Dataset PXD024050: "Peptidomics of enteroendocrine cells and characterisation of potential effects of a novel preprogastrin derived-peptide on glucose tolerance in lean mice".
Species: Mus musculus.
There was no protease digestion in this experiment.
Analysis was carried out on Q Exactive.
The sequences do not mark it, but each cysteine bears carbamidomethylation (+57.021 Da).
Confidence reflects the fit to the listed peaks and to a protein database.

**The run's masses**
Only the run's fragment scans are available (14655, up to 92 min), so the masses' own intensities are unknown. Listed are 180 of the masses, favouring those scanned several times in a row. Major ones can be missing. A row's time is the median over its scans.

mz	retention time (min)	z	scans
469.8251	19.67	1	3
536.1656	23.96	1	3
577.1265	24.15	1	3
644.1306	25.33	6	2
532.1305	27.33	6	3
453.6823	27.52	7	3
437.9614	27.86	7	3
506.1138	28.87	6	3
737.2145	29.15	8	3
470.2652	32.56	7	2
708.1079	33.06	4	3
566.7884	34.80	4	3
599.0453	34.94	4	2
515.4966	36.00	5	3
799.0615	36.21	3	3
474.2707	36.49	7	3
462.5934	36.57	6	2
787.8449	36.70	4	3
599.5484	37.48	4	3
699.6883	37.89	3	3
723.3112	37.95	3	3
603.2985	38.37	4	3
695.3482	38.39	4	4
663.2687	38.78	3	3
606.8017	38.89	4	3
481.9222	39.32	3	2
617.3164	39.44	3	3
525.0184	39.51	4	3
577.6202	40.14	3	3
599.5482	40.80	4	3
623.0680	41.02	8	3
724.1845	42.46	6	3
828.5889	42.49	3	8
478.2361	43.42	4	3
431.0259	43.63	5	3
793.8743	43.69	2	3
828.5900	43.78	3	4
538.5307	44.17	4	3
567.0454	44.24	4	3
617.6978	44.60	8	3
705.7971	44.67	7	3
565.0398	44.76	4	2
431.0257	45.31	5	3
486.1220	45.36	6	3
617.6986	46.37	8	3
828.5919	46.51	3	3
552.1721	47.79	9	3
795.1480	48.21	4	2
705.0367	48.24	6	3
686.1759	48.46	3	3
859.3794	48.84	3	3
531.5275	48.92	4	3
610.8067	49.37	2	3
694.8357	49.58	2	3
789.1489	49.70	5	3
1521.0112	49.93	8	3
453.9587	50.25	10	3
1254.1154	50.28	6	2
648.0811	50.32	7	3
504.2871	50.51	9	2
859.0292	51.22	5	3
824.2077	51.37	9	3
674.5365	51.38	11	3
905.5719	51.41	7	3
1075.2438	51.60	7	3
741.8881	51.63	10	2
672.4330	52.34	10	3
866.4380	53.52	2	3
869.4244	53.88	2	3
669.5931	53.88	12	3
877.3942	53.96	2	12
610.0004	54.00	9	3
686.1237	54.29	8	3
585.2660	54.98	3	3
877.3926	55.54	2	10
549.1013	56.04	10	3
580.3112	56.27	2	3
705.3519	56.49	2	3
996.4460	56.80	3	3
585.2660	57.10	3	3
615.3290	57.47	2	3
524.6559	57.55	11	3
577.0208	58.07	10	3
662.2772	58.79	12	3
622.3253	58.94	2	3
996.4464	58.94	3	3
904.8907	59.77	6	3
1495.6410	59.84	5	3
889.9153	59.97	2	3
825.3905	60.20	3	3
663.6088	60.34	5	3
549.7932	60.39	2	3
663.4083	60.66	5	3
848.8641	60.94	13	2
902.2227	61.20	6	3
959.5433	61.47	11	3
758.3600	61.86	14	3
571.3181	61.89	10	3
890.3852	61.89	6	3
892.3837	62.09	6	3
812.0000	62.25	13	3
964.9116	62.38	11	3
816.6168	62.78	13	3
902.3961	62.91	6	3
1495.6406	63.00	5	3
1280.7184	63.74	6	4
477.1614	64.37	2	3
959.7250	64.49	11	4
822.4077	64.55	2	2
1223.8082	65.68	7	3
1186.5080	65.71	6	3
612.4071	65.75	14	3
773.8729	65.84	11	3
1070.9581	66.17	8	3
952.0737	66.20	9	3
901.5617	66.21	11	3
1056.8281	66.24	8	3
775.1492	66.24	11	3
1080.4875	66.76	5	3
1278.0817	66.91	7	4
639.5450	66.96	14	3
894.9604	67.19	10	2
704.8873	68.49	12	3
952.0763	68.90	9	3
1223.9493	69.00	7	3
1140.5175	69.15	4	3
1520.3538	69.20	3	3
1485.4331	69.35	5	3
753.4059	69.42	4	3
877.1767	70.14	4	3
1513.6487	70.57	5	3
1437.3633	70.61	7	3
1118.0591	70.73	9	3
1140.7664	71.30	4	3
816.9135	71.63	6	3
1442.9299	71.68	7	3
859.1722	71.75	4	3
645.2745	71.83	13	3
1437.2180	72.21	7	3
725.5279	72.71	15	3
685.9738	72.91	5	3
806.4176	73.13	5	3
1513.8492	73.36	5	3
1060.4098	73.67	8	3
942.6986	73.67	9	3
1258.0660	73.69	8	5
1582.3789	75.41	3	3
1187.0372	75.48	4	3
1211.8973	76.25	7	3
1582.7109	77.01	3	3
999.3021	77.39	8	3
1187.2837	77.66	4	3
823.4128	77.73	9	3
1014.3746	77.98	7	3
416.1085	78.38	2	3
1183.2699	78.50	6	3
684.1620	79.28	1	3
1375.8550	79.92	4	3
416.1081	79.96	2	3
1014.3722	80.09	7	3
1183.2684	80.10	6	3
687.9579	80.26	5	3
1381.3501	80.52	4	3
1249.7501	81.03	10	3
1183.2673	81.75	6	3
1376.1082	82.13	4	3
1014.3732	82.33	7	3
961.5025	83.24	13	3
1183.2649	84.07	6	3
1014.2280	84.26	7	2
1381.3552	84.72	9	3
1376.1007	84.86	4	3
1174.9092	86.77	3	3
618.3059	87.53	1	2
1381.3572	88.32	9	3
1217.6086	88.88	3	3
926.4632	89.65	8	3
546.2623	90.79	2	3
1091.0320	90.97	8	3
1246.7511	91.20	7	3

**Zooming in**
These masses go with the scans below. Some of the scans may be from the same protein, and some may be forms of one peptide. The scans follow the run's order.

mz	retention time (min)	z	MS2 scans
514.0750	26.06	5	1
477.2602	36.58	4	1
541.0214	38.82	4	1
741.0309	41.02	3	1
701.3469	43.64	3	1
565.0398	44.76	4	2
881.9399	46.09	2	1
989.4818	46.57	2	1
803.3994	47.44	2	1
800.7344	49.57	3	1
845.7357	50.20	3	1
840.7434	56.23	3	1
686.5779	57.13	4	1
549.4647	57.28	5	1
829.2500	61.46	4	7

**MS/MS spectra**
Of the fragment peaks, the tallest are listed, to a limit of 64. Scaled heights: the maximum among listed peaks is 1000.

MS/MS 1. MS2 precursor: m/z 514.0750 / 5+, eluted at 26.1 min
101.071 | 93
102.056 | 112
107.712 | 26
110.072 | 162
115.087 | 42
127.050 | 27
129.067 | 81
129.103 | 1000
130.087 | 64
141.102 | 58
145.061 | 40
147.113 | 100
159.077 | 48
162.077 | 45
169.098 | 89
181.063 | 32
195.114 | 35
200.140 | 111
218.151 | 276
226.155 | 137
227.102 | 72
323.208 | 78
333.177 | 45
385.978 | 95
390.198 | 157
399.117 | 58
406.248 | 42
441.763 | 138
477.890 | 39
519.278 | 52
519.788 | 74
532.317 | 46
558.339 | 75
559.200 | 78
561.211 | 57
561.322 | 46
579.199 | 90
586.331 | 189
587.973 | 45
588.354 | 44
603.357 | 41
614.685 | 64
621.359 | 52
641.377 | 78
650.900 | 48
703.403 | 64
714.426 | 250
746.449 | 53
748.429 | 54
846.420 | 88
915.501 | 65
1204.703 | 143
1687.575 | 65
Possible identities: unidentified

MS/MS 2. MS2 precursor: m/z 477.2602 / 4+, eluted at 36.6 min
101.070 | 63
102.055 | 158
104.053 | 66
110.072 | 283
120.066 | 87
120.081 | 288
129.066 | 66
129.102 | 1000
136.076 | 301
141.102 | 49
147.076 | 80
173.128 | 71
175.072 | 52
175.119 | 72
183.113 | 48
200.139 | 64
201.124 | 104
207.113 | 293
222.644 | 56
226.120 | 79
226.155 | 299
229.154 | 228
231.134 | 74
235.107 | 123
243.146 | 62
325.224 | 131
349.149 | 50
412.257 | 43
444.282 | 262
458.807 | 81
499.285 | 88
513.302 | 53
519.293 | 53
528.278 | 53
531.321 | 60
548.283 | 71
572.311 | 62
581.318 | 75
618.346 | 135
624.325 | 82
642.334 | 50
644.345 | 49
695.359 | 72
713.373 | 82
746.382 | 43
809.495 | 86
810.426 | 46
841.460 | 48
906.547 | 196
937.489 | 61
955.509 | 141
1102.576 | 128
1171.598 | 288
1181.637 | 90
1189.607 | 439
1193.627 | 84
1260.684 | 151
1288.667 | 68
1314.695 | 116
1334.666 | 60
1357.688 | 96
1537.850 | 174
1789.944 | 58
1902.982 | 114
Possible identities: {"AYNKAPRPFGSVSSPKVT": "secure"}
Protein: PDZ and LIM domain protein 5 (Pdlim5, Q8CI51)
What each peak is:
102.06 y1-H2O
120.07 y1
120.08 Imm-F
136.08 Imm-Y
201.12 y2-H2O
207.11 a2
222.64 y4++
235.11 b2
325.22 internal-PKV
349.15 b3
412.26 internal-SPKV
444.28 y4
513.30 y5-H2O
531.32 y5
548.28 b5
618.35 y6
642.33 internal-PRPFGS
1102.58 b10
1171.60 b11-H2O
1189.61 b11
1260.68 a12
1288.67 b12
1357.69 b13-H2O

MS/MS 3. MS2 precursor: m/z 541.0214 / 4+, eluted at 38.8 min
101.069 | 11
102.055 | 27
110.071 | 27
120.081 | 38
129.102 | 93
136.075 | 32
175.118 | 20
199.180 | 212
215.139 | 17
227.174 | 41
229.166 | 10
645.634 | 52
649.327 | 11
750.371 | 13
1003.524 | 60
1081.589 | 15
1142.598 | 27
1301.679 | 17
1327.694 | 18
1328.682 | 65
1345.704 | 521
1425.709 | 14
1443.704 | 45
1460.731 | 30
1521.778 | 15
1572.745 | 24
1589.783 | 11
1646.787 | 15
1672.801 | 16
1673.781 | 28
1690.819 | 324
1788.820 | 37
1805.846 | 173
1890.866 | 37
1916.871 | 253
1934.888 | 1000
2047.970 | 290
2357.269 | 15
Possible identities: {"LIEDTEDWRPRTGTTQSR": "secure"}
Protein: PDZ and LIM domain protein 5 (Pdlim5, Q8CI51)
What each peak is:
102.06 Imm-E
175.12 y1
199.18 a2
227.17 b2
645.63 y16+++
649.33 y6
750.37 y7
1003.52 y9
1142.60 y10-NH3
1327.69 y11-H2O
1328.68 y11-NH3
1345.70 y11
1443.70 y12-NH3
1460.73 y12
1572.75 y13-NH3
1589.78 y13
1672.80 y14-H2O
1673.78 y14-NH3
1690.82 y14
1788.82 y15-NH3
1805.85 y15
1916.87 y16-H2O
1934.89 y16
2047.97 y17

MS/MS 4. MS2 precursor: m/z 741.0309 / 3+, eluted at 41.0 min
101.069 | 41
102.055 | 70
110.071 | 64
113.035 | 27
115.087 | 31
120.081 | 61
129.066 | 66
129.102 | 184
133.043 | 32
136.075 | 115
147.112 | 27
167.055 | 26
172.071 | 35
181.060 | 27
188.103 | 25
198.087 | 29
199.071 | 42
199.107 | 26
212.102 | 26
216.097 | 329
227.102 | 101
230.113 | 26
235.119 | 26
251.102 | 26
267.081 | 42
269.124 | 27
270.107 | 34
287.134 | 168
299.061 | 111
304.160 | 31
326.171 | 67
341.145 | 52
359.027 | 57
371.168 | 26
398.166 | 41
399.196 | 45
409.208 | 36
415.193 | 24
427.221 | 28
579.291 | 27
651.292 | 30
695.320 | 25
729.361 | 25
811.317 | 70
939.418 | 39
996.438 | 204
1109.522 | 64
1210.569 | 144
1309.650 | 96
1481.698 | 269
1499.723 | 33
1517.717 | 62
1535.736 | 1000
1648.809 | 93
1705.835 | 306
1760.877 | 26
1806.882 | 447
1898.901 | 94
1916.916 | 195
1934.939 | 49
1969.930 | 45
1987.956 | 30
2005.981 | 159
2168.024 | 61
Possible identities: {"TNAQTGLPEVTIGKCSSNTDK": "secure"}
Protein: BPI fold-containing family A member 2 (Bpifa2, P07743)
What each peak is:
101.07 Imm-Q
102.06 Imm-E
129.10 y1-H2O
133.04 Imm-C(cam)
147.11 y1
188.10 a2
198.09 b2-H2O
199.07 b2-NH3
199.11 internal-PE-CO
216.10 b2
227.10 internal-PE
230.11 y4-H2O++
269.12 b3-H2O
270.11 b3-NH3
287.13 b3
326.17 internal-PEV
398.17 b4-NH3
415.19 b4
427.22 internal-PEVT
651.29 y6
811.32 y7
939.42 y8
996.44 y9
1109.52 y10
1210.57 y11
1517.72 y14-H2O
1535.74 y14
1648.81 y15
1705.84 y16
1806.88 y17
1916.92 y18-H2O
1934.94 y18
1987.96 y19-H2O
2005.98 y19

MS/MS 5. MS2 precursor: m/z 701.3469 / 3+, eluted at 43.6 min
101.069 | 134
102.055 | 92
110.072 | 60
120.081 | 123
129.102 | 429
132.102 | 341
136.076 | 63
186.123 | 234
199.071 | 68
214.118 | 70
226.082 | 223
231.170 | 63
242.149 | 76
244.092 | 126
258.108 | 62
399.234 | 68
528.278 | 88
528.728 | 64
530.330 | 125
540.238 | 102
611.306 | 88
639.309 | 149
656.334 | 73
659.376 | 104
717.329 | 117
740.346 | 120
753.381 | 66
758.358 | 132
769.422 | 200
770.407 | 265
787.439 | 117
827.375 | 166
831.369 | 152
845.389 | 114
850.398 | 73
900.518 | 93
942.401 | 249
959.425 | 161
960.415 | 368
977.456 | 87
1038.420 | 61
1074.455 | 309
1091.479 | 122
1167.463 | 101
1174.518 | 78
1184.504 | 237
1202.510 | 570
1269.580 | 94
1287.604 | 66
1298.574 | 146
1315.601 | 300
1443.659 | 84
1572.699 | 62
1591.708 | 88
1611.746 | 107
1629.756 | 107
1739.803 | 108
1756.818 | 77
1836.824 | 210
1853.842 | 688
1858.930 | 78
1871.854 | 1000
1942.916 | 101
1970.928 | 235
Possible identities: {"ENPRNFSDNQLQEGKNVI": "secure"}
Protein: Transgelin-2 (Tagln2, Q9WVA4)
What each peak is:
102.06 a1
120.08 Imm-F
132.10 y1
186.12 internal-GK
214.12 internal-NV
226.08 b2-H2O
231.17 y2
242.15 internal-QL
244.09 b2
258.11 internal-QE
399.23 internal-GKNV
528.73 b9-H2O++
530.33 y5
659.38 y6
717.33 internal-PRNFSD
740.35 b6-H2O
758.36 b6
769.42 y7-H2O
770.41 y7-NH3
787.44 y7
827.38 b7-H2O
845.39 b7
900.52 y8
942.40 b8-H2O
960.42 b8
977.46 b17-NH3++
1074.46 b9
1174.52 a10
1184.50 b10-H2O
1202.51 b10
1287.60 a11
1298.57 b11-NH3
1315.60 b11
1443.66 b12
1572.70 b13
1739.80 b15-H2O
1853.84 b16-H2O
1858.93 y16
1871.85 b16
1970.93 b17

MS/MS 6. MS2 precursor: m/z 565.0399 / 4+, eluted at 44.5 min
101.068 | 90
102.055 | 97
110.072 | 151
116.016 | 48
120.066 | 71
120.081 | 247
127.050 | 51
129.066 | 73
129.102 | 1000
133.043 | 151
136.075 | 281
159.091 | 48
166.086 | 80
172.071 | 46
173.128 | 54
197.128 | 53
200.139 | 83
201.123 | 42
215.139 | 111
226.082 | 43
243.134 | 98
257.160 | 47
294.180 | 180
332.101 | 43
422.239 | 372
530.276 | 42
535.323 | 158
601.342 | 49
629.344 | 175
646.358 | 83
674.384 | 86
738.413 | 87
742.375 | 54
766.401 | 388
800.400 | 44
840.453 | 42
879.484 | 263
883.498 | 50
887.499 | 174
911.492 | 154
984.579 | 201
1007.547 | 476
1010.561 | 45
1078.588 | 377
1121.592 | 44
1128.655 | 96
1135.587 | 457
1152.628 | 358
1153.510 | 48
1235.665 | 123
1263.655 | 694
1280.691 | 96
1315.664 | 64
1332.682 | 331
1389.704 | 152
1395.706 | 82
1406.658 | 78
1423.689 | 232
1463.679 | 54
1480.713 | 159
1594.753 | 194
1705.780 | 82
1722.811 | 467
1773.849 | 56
Possible identities: {"MREIVHLQAGQCGNQIGAKF": "favoured", "MREIVHIQAGQCGNQIGAKF": "outside chance"}
I/L variants: identical fragment masses.
Protein: Tubulin beta-4B chain (Tubb4b, P68372) (or a close relative)
What each peak is under the best match:
102.06 Imm-E
110.07 Imm-H
120.08 Imm-F
129.07 internal-AG
133.04 Imm-C(cam)
166.09 y1
172.07 internal-GN
200.14 internal-AK
215.14 internal-EI-CO
243.13 internal-EI
257.16 internal-GAK
294.18 y2
332.10 internal-CGN
422.24 y4
530.28 b4
535.32 y5
629.34 b5
646.36 y6-NH3
766.40 b6
879.48 b7
1007.55 b8
1078.59 b9
1235.67 a11
1263.66 b11
1406.66 b12-NH3
1423.69 b12
1463.68 b13-NH3
1480.71 b13
1594.75 b14
1705.78 b15-NH3
1722.81 b15

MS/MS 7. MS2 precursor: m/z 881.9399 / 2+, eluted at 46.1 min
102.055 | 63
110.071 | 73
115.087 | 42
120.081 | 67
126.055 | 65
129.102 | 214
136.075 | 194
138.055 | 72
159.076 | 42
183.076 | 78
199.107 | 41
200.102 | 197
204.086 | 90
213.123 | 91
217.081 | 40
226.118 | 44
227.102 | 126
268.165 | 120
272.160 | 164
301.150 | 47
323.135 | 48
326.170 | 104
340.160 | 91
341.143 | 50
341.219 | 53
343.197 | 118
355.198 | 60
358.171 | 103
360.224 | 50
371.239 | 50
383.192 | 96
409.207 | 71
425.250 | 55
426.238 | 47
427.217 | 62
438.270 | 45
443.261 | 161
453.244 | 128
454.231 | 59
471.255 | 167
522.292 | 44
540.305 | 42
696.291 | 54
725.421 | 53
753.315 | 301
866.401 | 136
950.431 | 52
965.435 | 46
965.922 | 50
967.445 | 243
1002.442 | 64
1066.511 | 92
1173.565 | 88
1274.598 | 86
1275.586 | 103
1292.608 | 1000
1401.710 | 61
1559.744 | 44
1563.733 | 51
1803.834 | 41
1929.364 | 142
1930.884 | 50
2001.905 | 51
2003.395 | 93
Possible identities: {"AQTGLPEVTIGKCSSNT": "secure"}
Protein: BPI fold-containing family A member 2 (Bpifa2, P07743)
What each peak is:
102.06 y1-H2O
159.08 internal-TG
183.08 b2-NH3
199.11 internal-PE-CO
200.10 b2
217.08 y2-NH3
227.10 internal-PE
268.17 internal-GLP
272.16 internal-TGL
301.15 b3
326.17 internal-PEV
340.16 b4-H2O
341.14 b4-NH3
358.17 b4
427.22 internal-PEVT
443.26 a5
453.24 b5-H2O
454.23 b5-NH3
471.26 b5
540.31 internal-PEVTI
696.29 y6
753.32 y7
866.40 y8
950.43 y9-NH3
967.45 y9
1066.51 y10
1274.60 y12-H2O
1275.59 y12-NH3
1292.61 y12

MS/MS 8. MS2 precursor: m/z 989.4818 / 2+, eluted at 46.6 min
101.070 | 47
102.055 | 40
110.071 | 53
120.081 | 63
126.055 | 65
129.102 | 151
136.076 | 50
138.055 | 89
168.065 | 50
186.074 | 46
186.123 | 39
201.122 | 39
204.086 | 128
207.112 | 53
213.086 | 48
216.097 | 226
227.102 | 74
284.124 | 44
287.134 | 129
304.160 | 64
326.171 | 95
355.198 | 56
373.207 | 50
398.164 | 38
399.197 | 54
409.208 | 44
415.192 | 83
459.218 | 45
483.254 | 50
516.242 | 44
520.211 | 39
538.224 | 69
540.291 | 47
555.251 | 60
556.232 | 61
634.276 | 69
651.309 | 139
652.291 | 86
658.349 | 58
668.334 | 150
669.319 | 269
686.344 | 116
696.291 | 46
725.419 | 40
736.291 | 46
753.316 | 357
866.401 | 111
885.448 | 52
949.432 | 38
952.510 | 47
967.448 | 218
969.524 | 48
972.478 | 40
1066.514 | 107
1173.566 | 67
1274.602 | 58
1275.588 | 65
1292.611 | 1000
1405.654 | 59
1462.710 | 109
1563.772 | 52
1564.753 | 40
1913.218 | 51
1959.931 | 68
Relative to scan 7, the neutral mass is about 215.08 Da heavier. Recurring here: that scan's y6, y7, y8, y9, y10 and y12. Moved by the same mass: that scan's b2 to 415.19 (b4 here), b3 to 516.24 (b5 here), b5 to 686.34 (b7 here).
Possible identities: {"TNAQTGLPEVTIGKCSSNT": "secure"}
Protein: BPI fold-containing family A member 2 (Bpifa2, P07743)
What each peak is:
101.07 Imm-Q
102.06 y1-H2O
186.12 internal-GK
201.12 internal-VT
216.10 b2
227.10 internal-PE
287.13 b3
326.17 internal-PEV
398.16 b4-NH3
415.19 b4
516.24 b5
555.25 b6-H2O
556.23 b6-NH3
658.35 a7
668.33 b7-H2O
669.32 b7-NH3
686.34 b7
696.29 y6
736.29 y7-NH3
753.32 y7
866.40 y8
949.43 y9-H2O
967.45 y9
1066.51 y10
1274.60 y12-H2O
1275.59 y12-NH3
1292.61 y12
1462.71 y14
1563.77 y15

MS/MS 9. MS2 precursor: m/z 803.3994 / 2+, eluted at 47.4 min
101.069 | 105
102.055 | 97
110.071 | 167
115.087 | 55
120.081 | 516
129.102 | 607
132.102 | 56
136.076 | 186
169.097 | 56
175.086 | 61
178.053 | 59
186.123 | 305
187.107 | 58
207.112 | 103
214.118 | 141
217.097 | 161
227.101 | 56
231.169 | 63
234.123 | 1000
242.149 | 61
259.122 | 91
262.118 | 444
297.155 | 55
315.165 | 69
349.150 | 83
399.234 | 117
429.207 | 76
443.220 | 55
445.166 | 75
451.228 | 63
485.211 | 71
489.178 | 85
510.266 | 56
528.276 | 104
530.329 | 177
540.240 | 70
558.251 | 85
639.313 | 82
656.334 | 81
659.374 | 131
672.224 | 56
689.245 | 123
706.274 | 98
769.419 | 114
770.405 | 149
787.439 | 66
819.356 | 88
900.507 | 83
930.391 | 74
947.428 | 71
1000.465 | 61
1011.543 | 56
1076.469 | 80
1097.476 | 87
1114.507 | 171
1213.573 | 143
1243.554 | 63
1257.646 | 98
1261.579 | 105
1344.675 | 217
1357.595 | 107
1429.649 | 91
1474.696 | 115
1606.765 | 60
Compared with scan 5, this peptide measures about 496.23 Da lighter. The peaks in common include scan 5's y1, y2, y5, y6, y7 and y8. Moved by the same mass: that scan's b6 to 262.12 (b2 here), b7 to 349.15 (b3 here), b10 to 706.27 (b6 here), b11 to 819.36 (b7 here), b12 to 947.43 (b8 here).
Possible identities: {"NFSDNQLQEGKNVI": "secure"}
Protein: Transgelin-2 (Tagln2, Q9WVA4)
What each peak is:
102.06 Imm-E
120.08 Imm-F
132.10 y1
186.12 internal-GK
214.12 internal-NV
231.17 y2
234.12 a2
242.15 internal-QL
262.12 b2
297.16 internal-EGK-H2O
315.17 internal-EGK
349.15 b3
399.23 internal-GKNV
429.21 internal-EGKN
445.17 internal-SDNQ
530.33 y5
659.37 y6
689.25 b6-NH3
706.27 b6
769.42 y7-H2O
770.41 y7-NH3
787.44 y7
819.36 b7
900.51 y8
930.39 b8-NH3
947.43 b8
1011.54 y9-NH3
1076.47 b9
1243.55 b11-H2O
1257.65 y11
1261.58 b11
1344.68 y12
1357.60 b12-H2O
1474.70 b13

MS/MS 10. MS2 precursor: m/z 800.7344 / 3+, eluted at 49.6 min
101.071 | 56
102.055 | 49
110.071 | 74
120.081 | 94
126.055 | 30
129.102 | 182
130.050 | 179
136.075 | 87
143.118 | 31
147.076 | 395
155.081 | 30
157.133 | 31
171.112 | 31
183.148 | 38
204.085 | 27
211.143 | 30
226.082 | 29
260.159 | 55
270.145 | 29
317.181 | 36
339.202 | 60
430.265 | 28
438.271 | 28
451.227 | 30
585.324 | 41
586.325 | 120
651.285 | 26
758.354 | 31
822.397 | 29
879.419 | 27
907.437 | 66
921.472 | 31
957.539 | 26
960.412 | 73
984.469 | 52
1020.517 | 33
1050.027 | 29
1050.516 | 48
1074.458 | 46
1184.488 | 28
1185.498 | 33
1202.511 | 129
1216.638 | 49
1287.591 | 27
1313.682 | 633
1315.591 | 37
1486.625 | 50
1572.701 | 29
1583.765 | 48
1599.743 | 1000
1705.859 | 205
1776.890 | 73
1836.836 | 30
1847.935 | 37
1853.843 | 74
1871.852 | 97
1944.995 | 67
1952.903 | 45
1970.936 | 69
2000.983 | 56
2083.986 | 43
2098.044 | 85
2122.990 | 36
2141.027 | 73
Relative to scan 5, this peptide measures about 298.16 Da heavier. The peaks in common include scan 5's b6, b8, b9, b10, b11, b13, b16 and b17. Moved by the same mass: that scan's y1 to 430.27 (y4 here), y6 to 957.54 (y9 here).
Possible identities: {"ENPRNFSDNQLQEGKNVIGLQ": "secure"}
Protein: Transgelin-2 (Tagln2, Q9WVA4)
What each peak is:
101.07 Imm-Q
102.06 a1
120.08 Imm-F
130.05 y1-NH3
147.08 y1
226.08 b2-H2O
260.16 y2
317.18 y3
430.27 y4
758.35 b6
879.42 b15++
957.54 y9
960.41 b8
1074.46 b9
1184.49 b10-H2O
1185.50 b10-NH3
1202.51 b10
1315.59 b11
1572.70 b13
1853.84 b16-H2O
1871.85 b16
1952.90 b17-H2O
1970.94 b17
2083.99 b18
2122.99 b19-H2O
2141.03 b19

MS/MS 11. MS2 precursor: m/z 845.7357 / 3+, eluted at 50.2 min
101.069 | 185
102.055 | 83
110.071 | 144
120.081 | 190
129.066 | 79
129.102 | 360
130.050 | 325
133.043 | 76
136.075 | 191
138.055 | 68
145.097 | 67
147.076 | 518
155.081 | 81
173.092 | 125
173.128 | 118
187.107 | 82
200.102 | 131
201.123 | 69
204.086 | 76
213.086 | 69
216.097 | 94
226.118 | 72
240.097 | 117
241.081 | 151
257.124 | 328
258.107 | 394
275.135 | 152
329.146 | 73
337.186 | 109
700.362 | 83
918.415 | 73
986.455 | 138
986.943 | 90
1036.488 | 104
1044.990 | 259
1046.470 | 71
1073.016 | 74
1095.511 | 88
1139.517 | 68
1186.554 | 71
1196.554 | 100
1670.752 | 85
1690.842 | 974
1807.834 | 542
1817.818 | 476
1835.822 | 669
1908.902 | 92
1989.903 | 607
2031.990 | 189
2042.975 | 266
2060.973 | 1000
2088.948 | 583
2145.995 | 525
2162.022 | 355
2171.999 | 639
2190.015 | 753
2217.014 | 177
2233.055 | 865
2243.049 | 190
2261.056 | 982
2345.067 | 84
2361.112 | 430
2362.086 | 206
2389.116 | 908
Possible identities: {"ETCIMAPRERINCGFPGVTAQQ": "probable"}
Protein: Trefoil factor 1 (Tff1, Q08423)
What each peak is:
102.06 a1
120.08 Imm-F
129.07 y1-H2O
130.05 y1-NH3
133.04 Imm-C(cam)
145.10 internal-TA-CO
147.08 y1
155.08 internal-PG
173.09 internal-TA
173.13 internal-VT-CO
200.10 internal-AQ
201.12 internal-VT
213.09 b2-H2O
257.12 y2-H2O
258.11 y2-NH3
275.14 y2
329.15 y3-NH3
700.36 y7
918.42 b15++
986.46 b17-H2O++
986.94 b17-NH3++
1044.99 b18++
1046.47 y10-H2O
1095.51 b19++
1186.55 b21-NH3++
1670.75 b14-H2O
1807.83 a15
1817.82 b15-H2O
1835.82 b15
1989.90 b17
2031.99 y18
2162.02 a19
2172.00 b19-H2O
2190.02 b19
2233.06 a20
2243.05 b20-H2O
2261.06 b20
2361.11 a21
2389.12 b21

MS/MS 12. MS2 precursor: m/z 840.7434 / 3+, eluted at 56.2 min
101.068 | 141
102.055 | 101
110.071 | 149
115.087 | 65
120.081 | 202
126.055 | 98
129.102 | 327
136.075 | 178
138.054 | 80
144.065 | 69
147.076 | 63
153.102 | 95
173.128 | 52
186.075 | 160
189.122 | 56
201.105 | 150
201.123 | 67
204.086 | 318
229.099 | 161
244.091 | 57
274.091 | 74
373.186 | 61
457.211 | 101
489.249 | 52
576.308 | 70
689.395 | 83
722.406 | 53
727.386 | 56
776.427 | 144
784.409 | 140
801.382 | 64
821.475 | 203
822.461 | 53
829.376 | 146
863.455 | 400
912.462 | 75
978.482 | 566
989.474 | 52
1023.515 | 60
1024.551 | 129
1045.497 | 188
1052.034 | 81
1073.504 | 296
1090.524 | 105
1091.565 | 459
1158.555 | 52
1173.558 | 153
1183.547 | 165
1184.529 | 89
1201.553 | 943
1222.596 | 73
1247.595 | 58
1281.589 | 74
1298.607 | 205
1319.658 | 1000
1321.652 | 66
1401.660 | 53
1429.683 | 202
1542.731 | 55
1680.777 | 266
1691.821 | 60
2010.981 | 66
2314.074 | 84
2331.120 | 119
Possible identities: {"SSDQGPRTPFQPMLDSSIRSGSLG": "secure"}
Protein: Tensin-1 (Tns1, E9Q0S6)
What each peak is:
120.08 Imm-F
147.08 a2
173.13 internal-SI-CO
189.12 y2
201.11 internal-PM-CO
201.12 internal-SI
229.10 internal-PM
244.09 internal-DQ
373.19 internal-PFQ
457.21 internal-PMLD
576.31 y6
689.40 y7
727.39 internal-PRTPFQ
776.43 y8
801.38 a8
829.38 b8
863.46 y9
978.48 y10
1023.52 y19++
1045.50 a10
1052.03 y20++
1073.50 b10
1091.57 y11
1173.56 a11
1183.55 b11-H2O
1184.53 b11-NH3
1201.55 b11
1222.60 y12
1281.59 b12-NH3
1298.61 b12
1319.66 y13
1542.73 b14
1691.82 y16
2314.07 b22-H2O

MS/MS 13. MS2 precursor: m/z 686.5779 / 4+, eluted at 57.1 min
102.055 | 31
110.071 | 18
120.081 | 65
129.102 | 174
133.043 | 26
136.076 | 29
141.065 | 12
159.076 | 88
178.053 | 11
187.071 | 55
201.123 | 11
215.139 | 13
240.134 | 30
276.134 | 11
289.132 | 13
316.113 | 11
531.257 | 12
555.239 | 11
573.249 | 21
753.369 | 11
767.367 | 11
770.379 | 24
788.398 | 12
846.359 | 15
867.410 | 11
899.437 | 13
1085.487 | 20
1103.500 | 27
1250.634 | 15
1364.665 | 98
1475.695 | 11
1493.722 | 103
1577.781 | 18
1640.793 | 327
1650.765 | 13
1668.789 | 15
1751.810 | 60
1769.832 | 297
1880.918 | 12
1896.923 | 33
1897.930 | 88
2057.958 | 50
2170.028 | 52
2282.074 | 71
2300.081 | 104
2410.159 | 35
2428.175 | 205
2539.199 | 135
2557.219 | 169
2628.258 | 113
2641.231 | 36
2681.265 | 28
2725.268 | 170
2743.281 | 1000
Possible identities: {"DAEKELCKEFENQVRNGRLFCT": "secure"}
Protein: Serine peptidase inhibitor, Kazal type 5 (Spink5, Q148R4)
What each peak is:
102.06 y1-H2O
120.08 Imm-F
133.04 Imm-C(cam)
159.08 a2
187.07 b2
289.13 internal-CK
316.11 b3
531.26 internal-KELC
555.24 b5-H2O
573.25 b5
753.37 y6
767.37 y18+++
846.36 b7
867.41 y7
1085.49 b9-H2O
1103.50 b9
1250.63 y10
1493.72 y12
1640.79 y13
1751.81 y14-H2O
1769.83 y14
1897.93 y15
2057.96 y16
2282.07 y18-H2O
2300.08 y18
2410.16 y19-H2O
2428.18 y19
2539.20 y20-H2O
2557.22 y20
2628.26 y21
2743.28 precursor

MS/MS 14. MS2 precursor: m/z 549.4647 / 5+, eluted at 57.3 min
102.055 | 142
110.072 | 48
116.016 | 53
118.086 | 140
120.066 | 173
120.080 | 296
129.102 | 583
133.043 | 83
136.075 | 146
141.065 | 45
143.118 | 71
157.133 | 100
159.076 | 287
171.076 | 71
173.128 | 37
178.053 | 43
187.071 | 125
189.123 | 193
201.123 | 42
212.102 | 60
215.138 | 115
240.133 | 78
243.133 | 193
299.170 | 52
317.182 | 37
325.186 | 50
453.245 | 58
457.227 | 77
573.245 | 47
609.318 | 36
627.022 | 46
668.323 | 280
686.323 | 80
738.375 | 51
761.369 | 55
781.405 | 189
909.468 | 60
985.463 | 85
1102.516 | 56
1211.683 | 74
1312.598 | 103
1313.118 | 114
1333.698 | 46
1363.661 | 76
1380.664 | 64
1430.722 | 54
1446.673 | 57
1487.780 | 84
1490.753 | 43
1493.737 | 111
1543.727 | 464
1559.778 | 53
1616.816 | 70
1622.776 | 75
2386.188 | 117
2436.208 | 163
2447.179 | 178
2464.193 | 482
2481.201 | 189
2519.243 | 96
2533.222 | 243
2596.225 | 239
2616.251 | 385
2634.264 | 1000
The same neutral mass as scan 13, at another charge and at about the same time. Shared peaks include that scan's b2, b5 and y12.
Possible identities: {"DAEKELCKEFENQVRNGRLFCT": "probable"}
Protein: Serine peptidase inhibitor, Kazal type 5 (Spink5, Q148R4)
What each peak is:
102.06 y1-H2O
120.07 y1
120.08 Imm-F
133.04 Imm-C(cam)
159.08 a2
187.07 b2
573.25 b5
668.32 b6-H2O
686.32 b6
738.38 y12-H2O++
1102.52 b18++
1312.60 b21++
1493.74 y12
1622.78 y13-H2O
2447.18 b20-NH3
2464.19 b20

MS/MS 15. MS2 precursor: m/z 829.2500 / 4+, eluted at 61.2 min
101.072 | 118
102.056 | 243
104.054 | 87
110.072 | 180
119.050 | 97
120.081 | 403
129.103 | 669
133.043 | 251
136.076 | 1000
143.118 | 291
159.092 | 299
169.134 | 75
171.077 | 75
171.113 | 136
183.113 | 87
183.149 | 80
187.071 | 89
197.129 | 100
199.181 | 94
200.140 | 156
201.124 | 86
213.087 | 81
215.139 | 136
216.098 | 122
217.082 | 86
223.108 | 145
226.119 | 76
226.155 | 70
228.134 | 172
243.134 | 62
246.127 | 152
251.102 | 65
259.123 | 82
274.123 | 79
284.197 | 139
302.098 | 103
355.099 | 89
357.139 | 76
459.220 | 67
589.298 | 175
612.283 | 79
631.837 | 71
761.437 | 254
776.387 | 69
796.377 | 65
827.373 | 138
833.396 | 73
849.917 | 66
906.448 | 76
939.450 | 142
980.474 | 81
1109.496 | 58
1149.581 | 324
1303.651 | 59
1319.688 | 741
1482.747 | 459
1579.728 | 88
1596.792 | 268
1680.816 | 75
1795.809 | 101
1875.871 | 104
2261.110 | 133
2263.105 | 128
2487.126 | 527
Possible identities: none found

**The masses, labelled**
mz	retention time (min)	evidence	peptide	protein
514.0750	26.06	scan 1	unknown	-
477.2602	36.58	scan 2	AYNKAPRPFGSVSSPKVT	Pdlim5
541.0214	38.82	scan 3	LIEDTEDWRPRTGTTQSR	Pdlim5
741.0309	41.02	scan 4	TNAQTGLPEVTIGKCSSNTDK	Bpifa2
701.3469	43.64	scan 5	ENPRNFSDNQLQEGKNVI	Tagln2
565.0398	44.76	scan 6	MREIVHLQAGQCGNQIGAKF (I or L uncertain)	Tubb4b (or a close relative)
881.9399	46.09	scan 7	AQTGLPEVTIGKCSSNT	Bpifa2
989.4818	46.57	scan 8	TNAQTGLPEVTIGKCSSNT	Bpifa2
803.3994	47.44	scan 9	NFSDNQLQEGKNVI	Tagln2
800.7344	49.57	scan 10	ENPRNFSDNQLQEGKNVIGLQ	Tagln2
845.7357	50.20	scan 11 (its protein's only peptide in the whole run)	ETCIMAPRERINCGFPGVTAQQ	Tff1 (rests on one peptide)
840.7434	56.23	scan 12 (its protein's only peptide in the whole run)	SSDQGPRTPFQPMLDSSIRSGSLG	Tns1 (rests on one peptide)
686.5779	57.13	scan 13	DAEKELCKEFENQVRNGRLFCT	Spink5
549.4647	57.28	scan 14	DAEKELCKEFENQVRNGRLFCT	Spink5
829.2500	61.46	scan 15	unknown	-

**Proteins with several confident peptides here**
- Scans 2 and 3: 2 peptides of PDZ and LIM domain protein 5 (Pdlim5, Q8CI51). These scans cover residues 124-141 and 264-281 of its 591 residues.
- Scans 4, 7 and 8: 3 peptides of BPI fold-containing family A member 2 (Bpifa2, P07743). These scans cover residues 147-167 of its 235 residues.
- Scans 5, 9 and 10: 3 peptides of Transgelin-2 (Tagln2, Q9WVA4). These scans cover residues 157-177 of its 199 residues.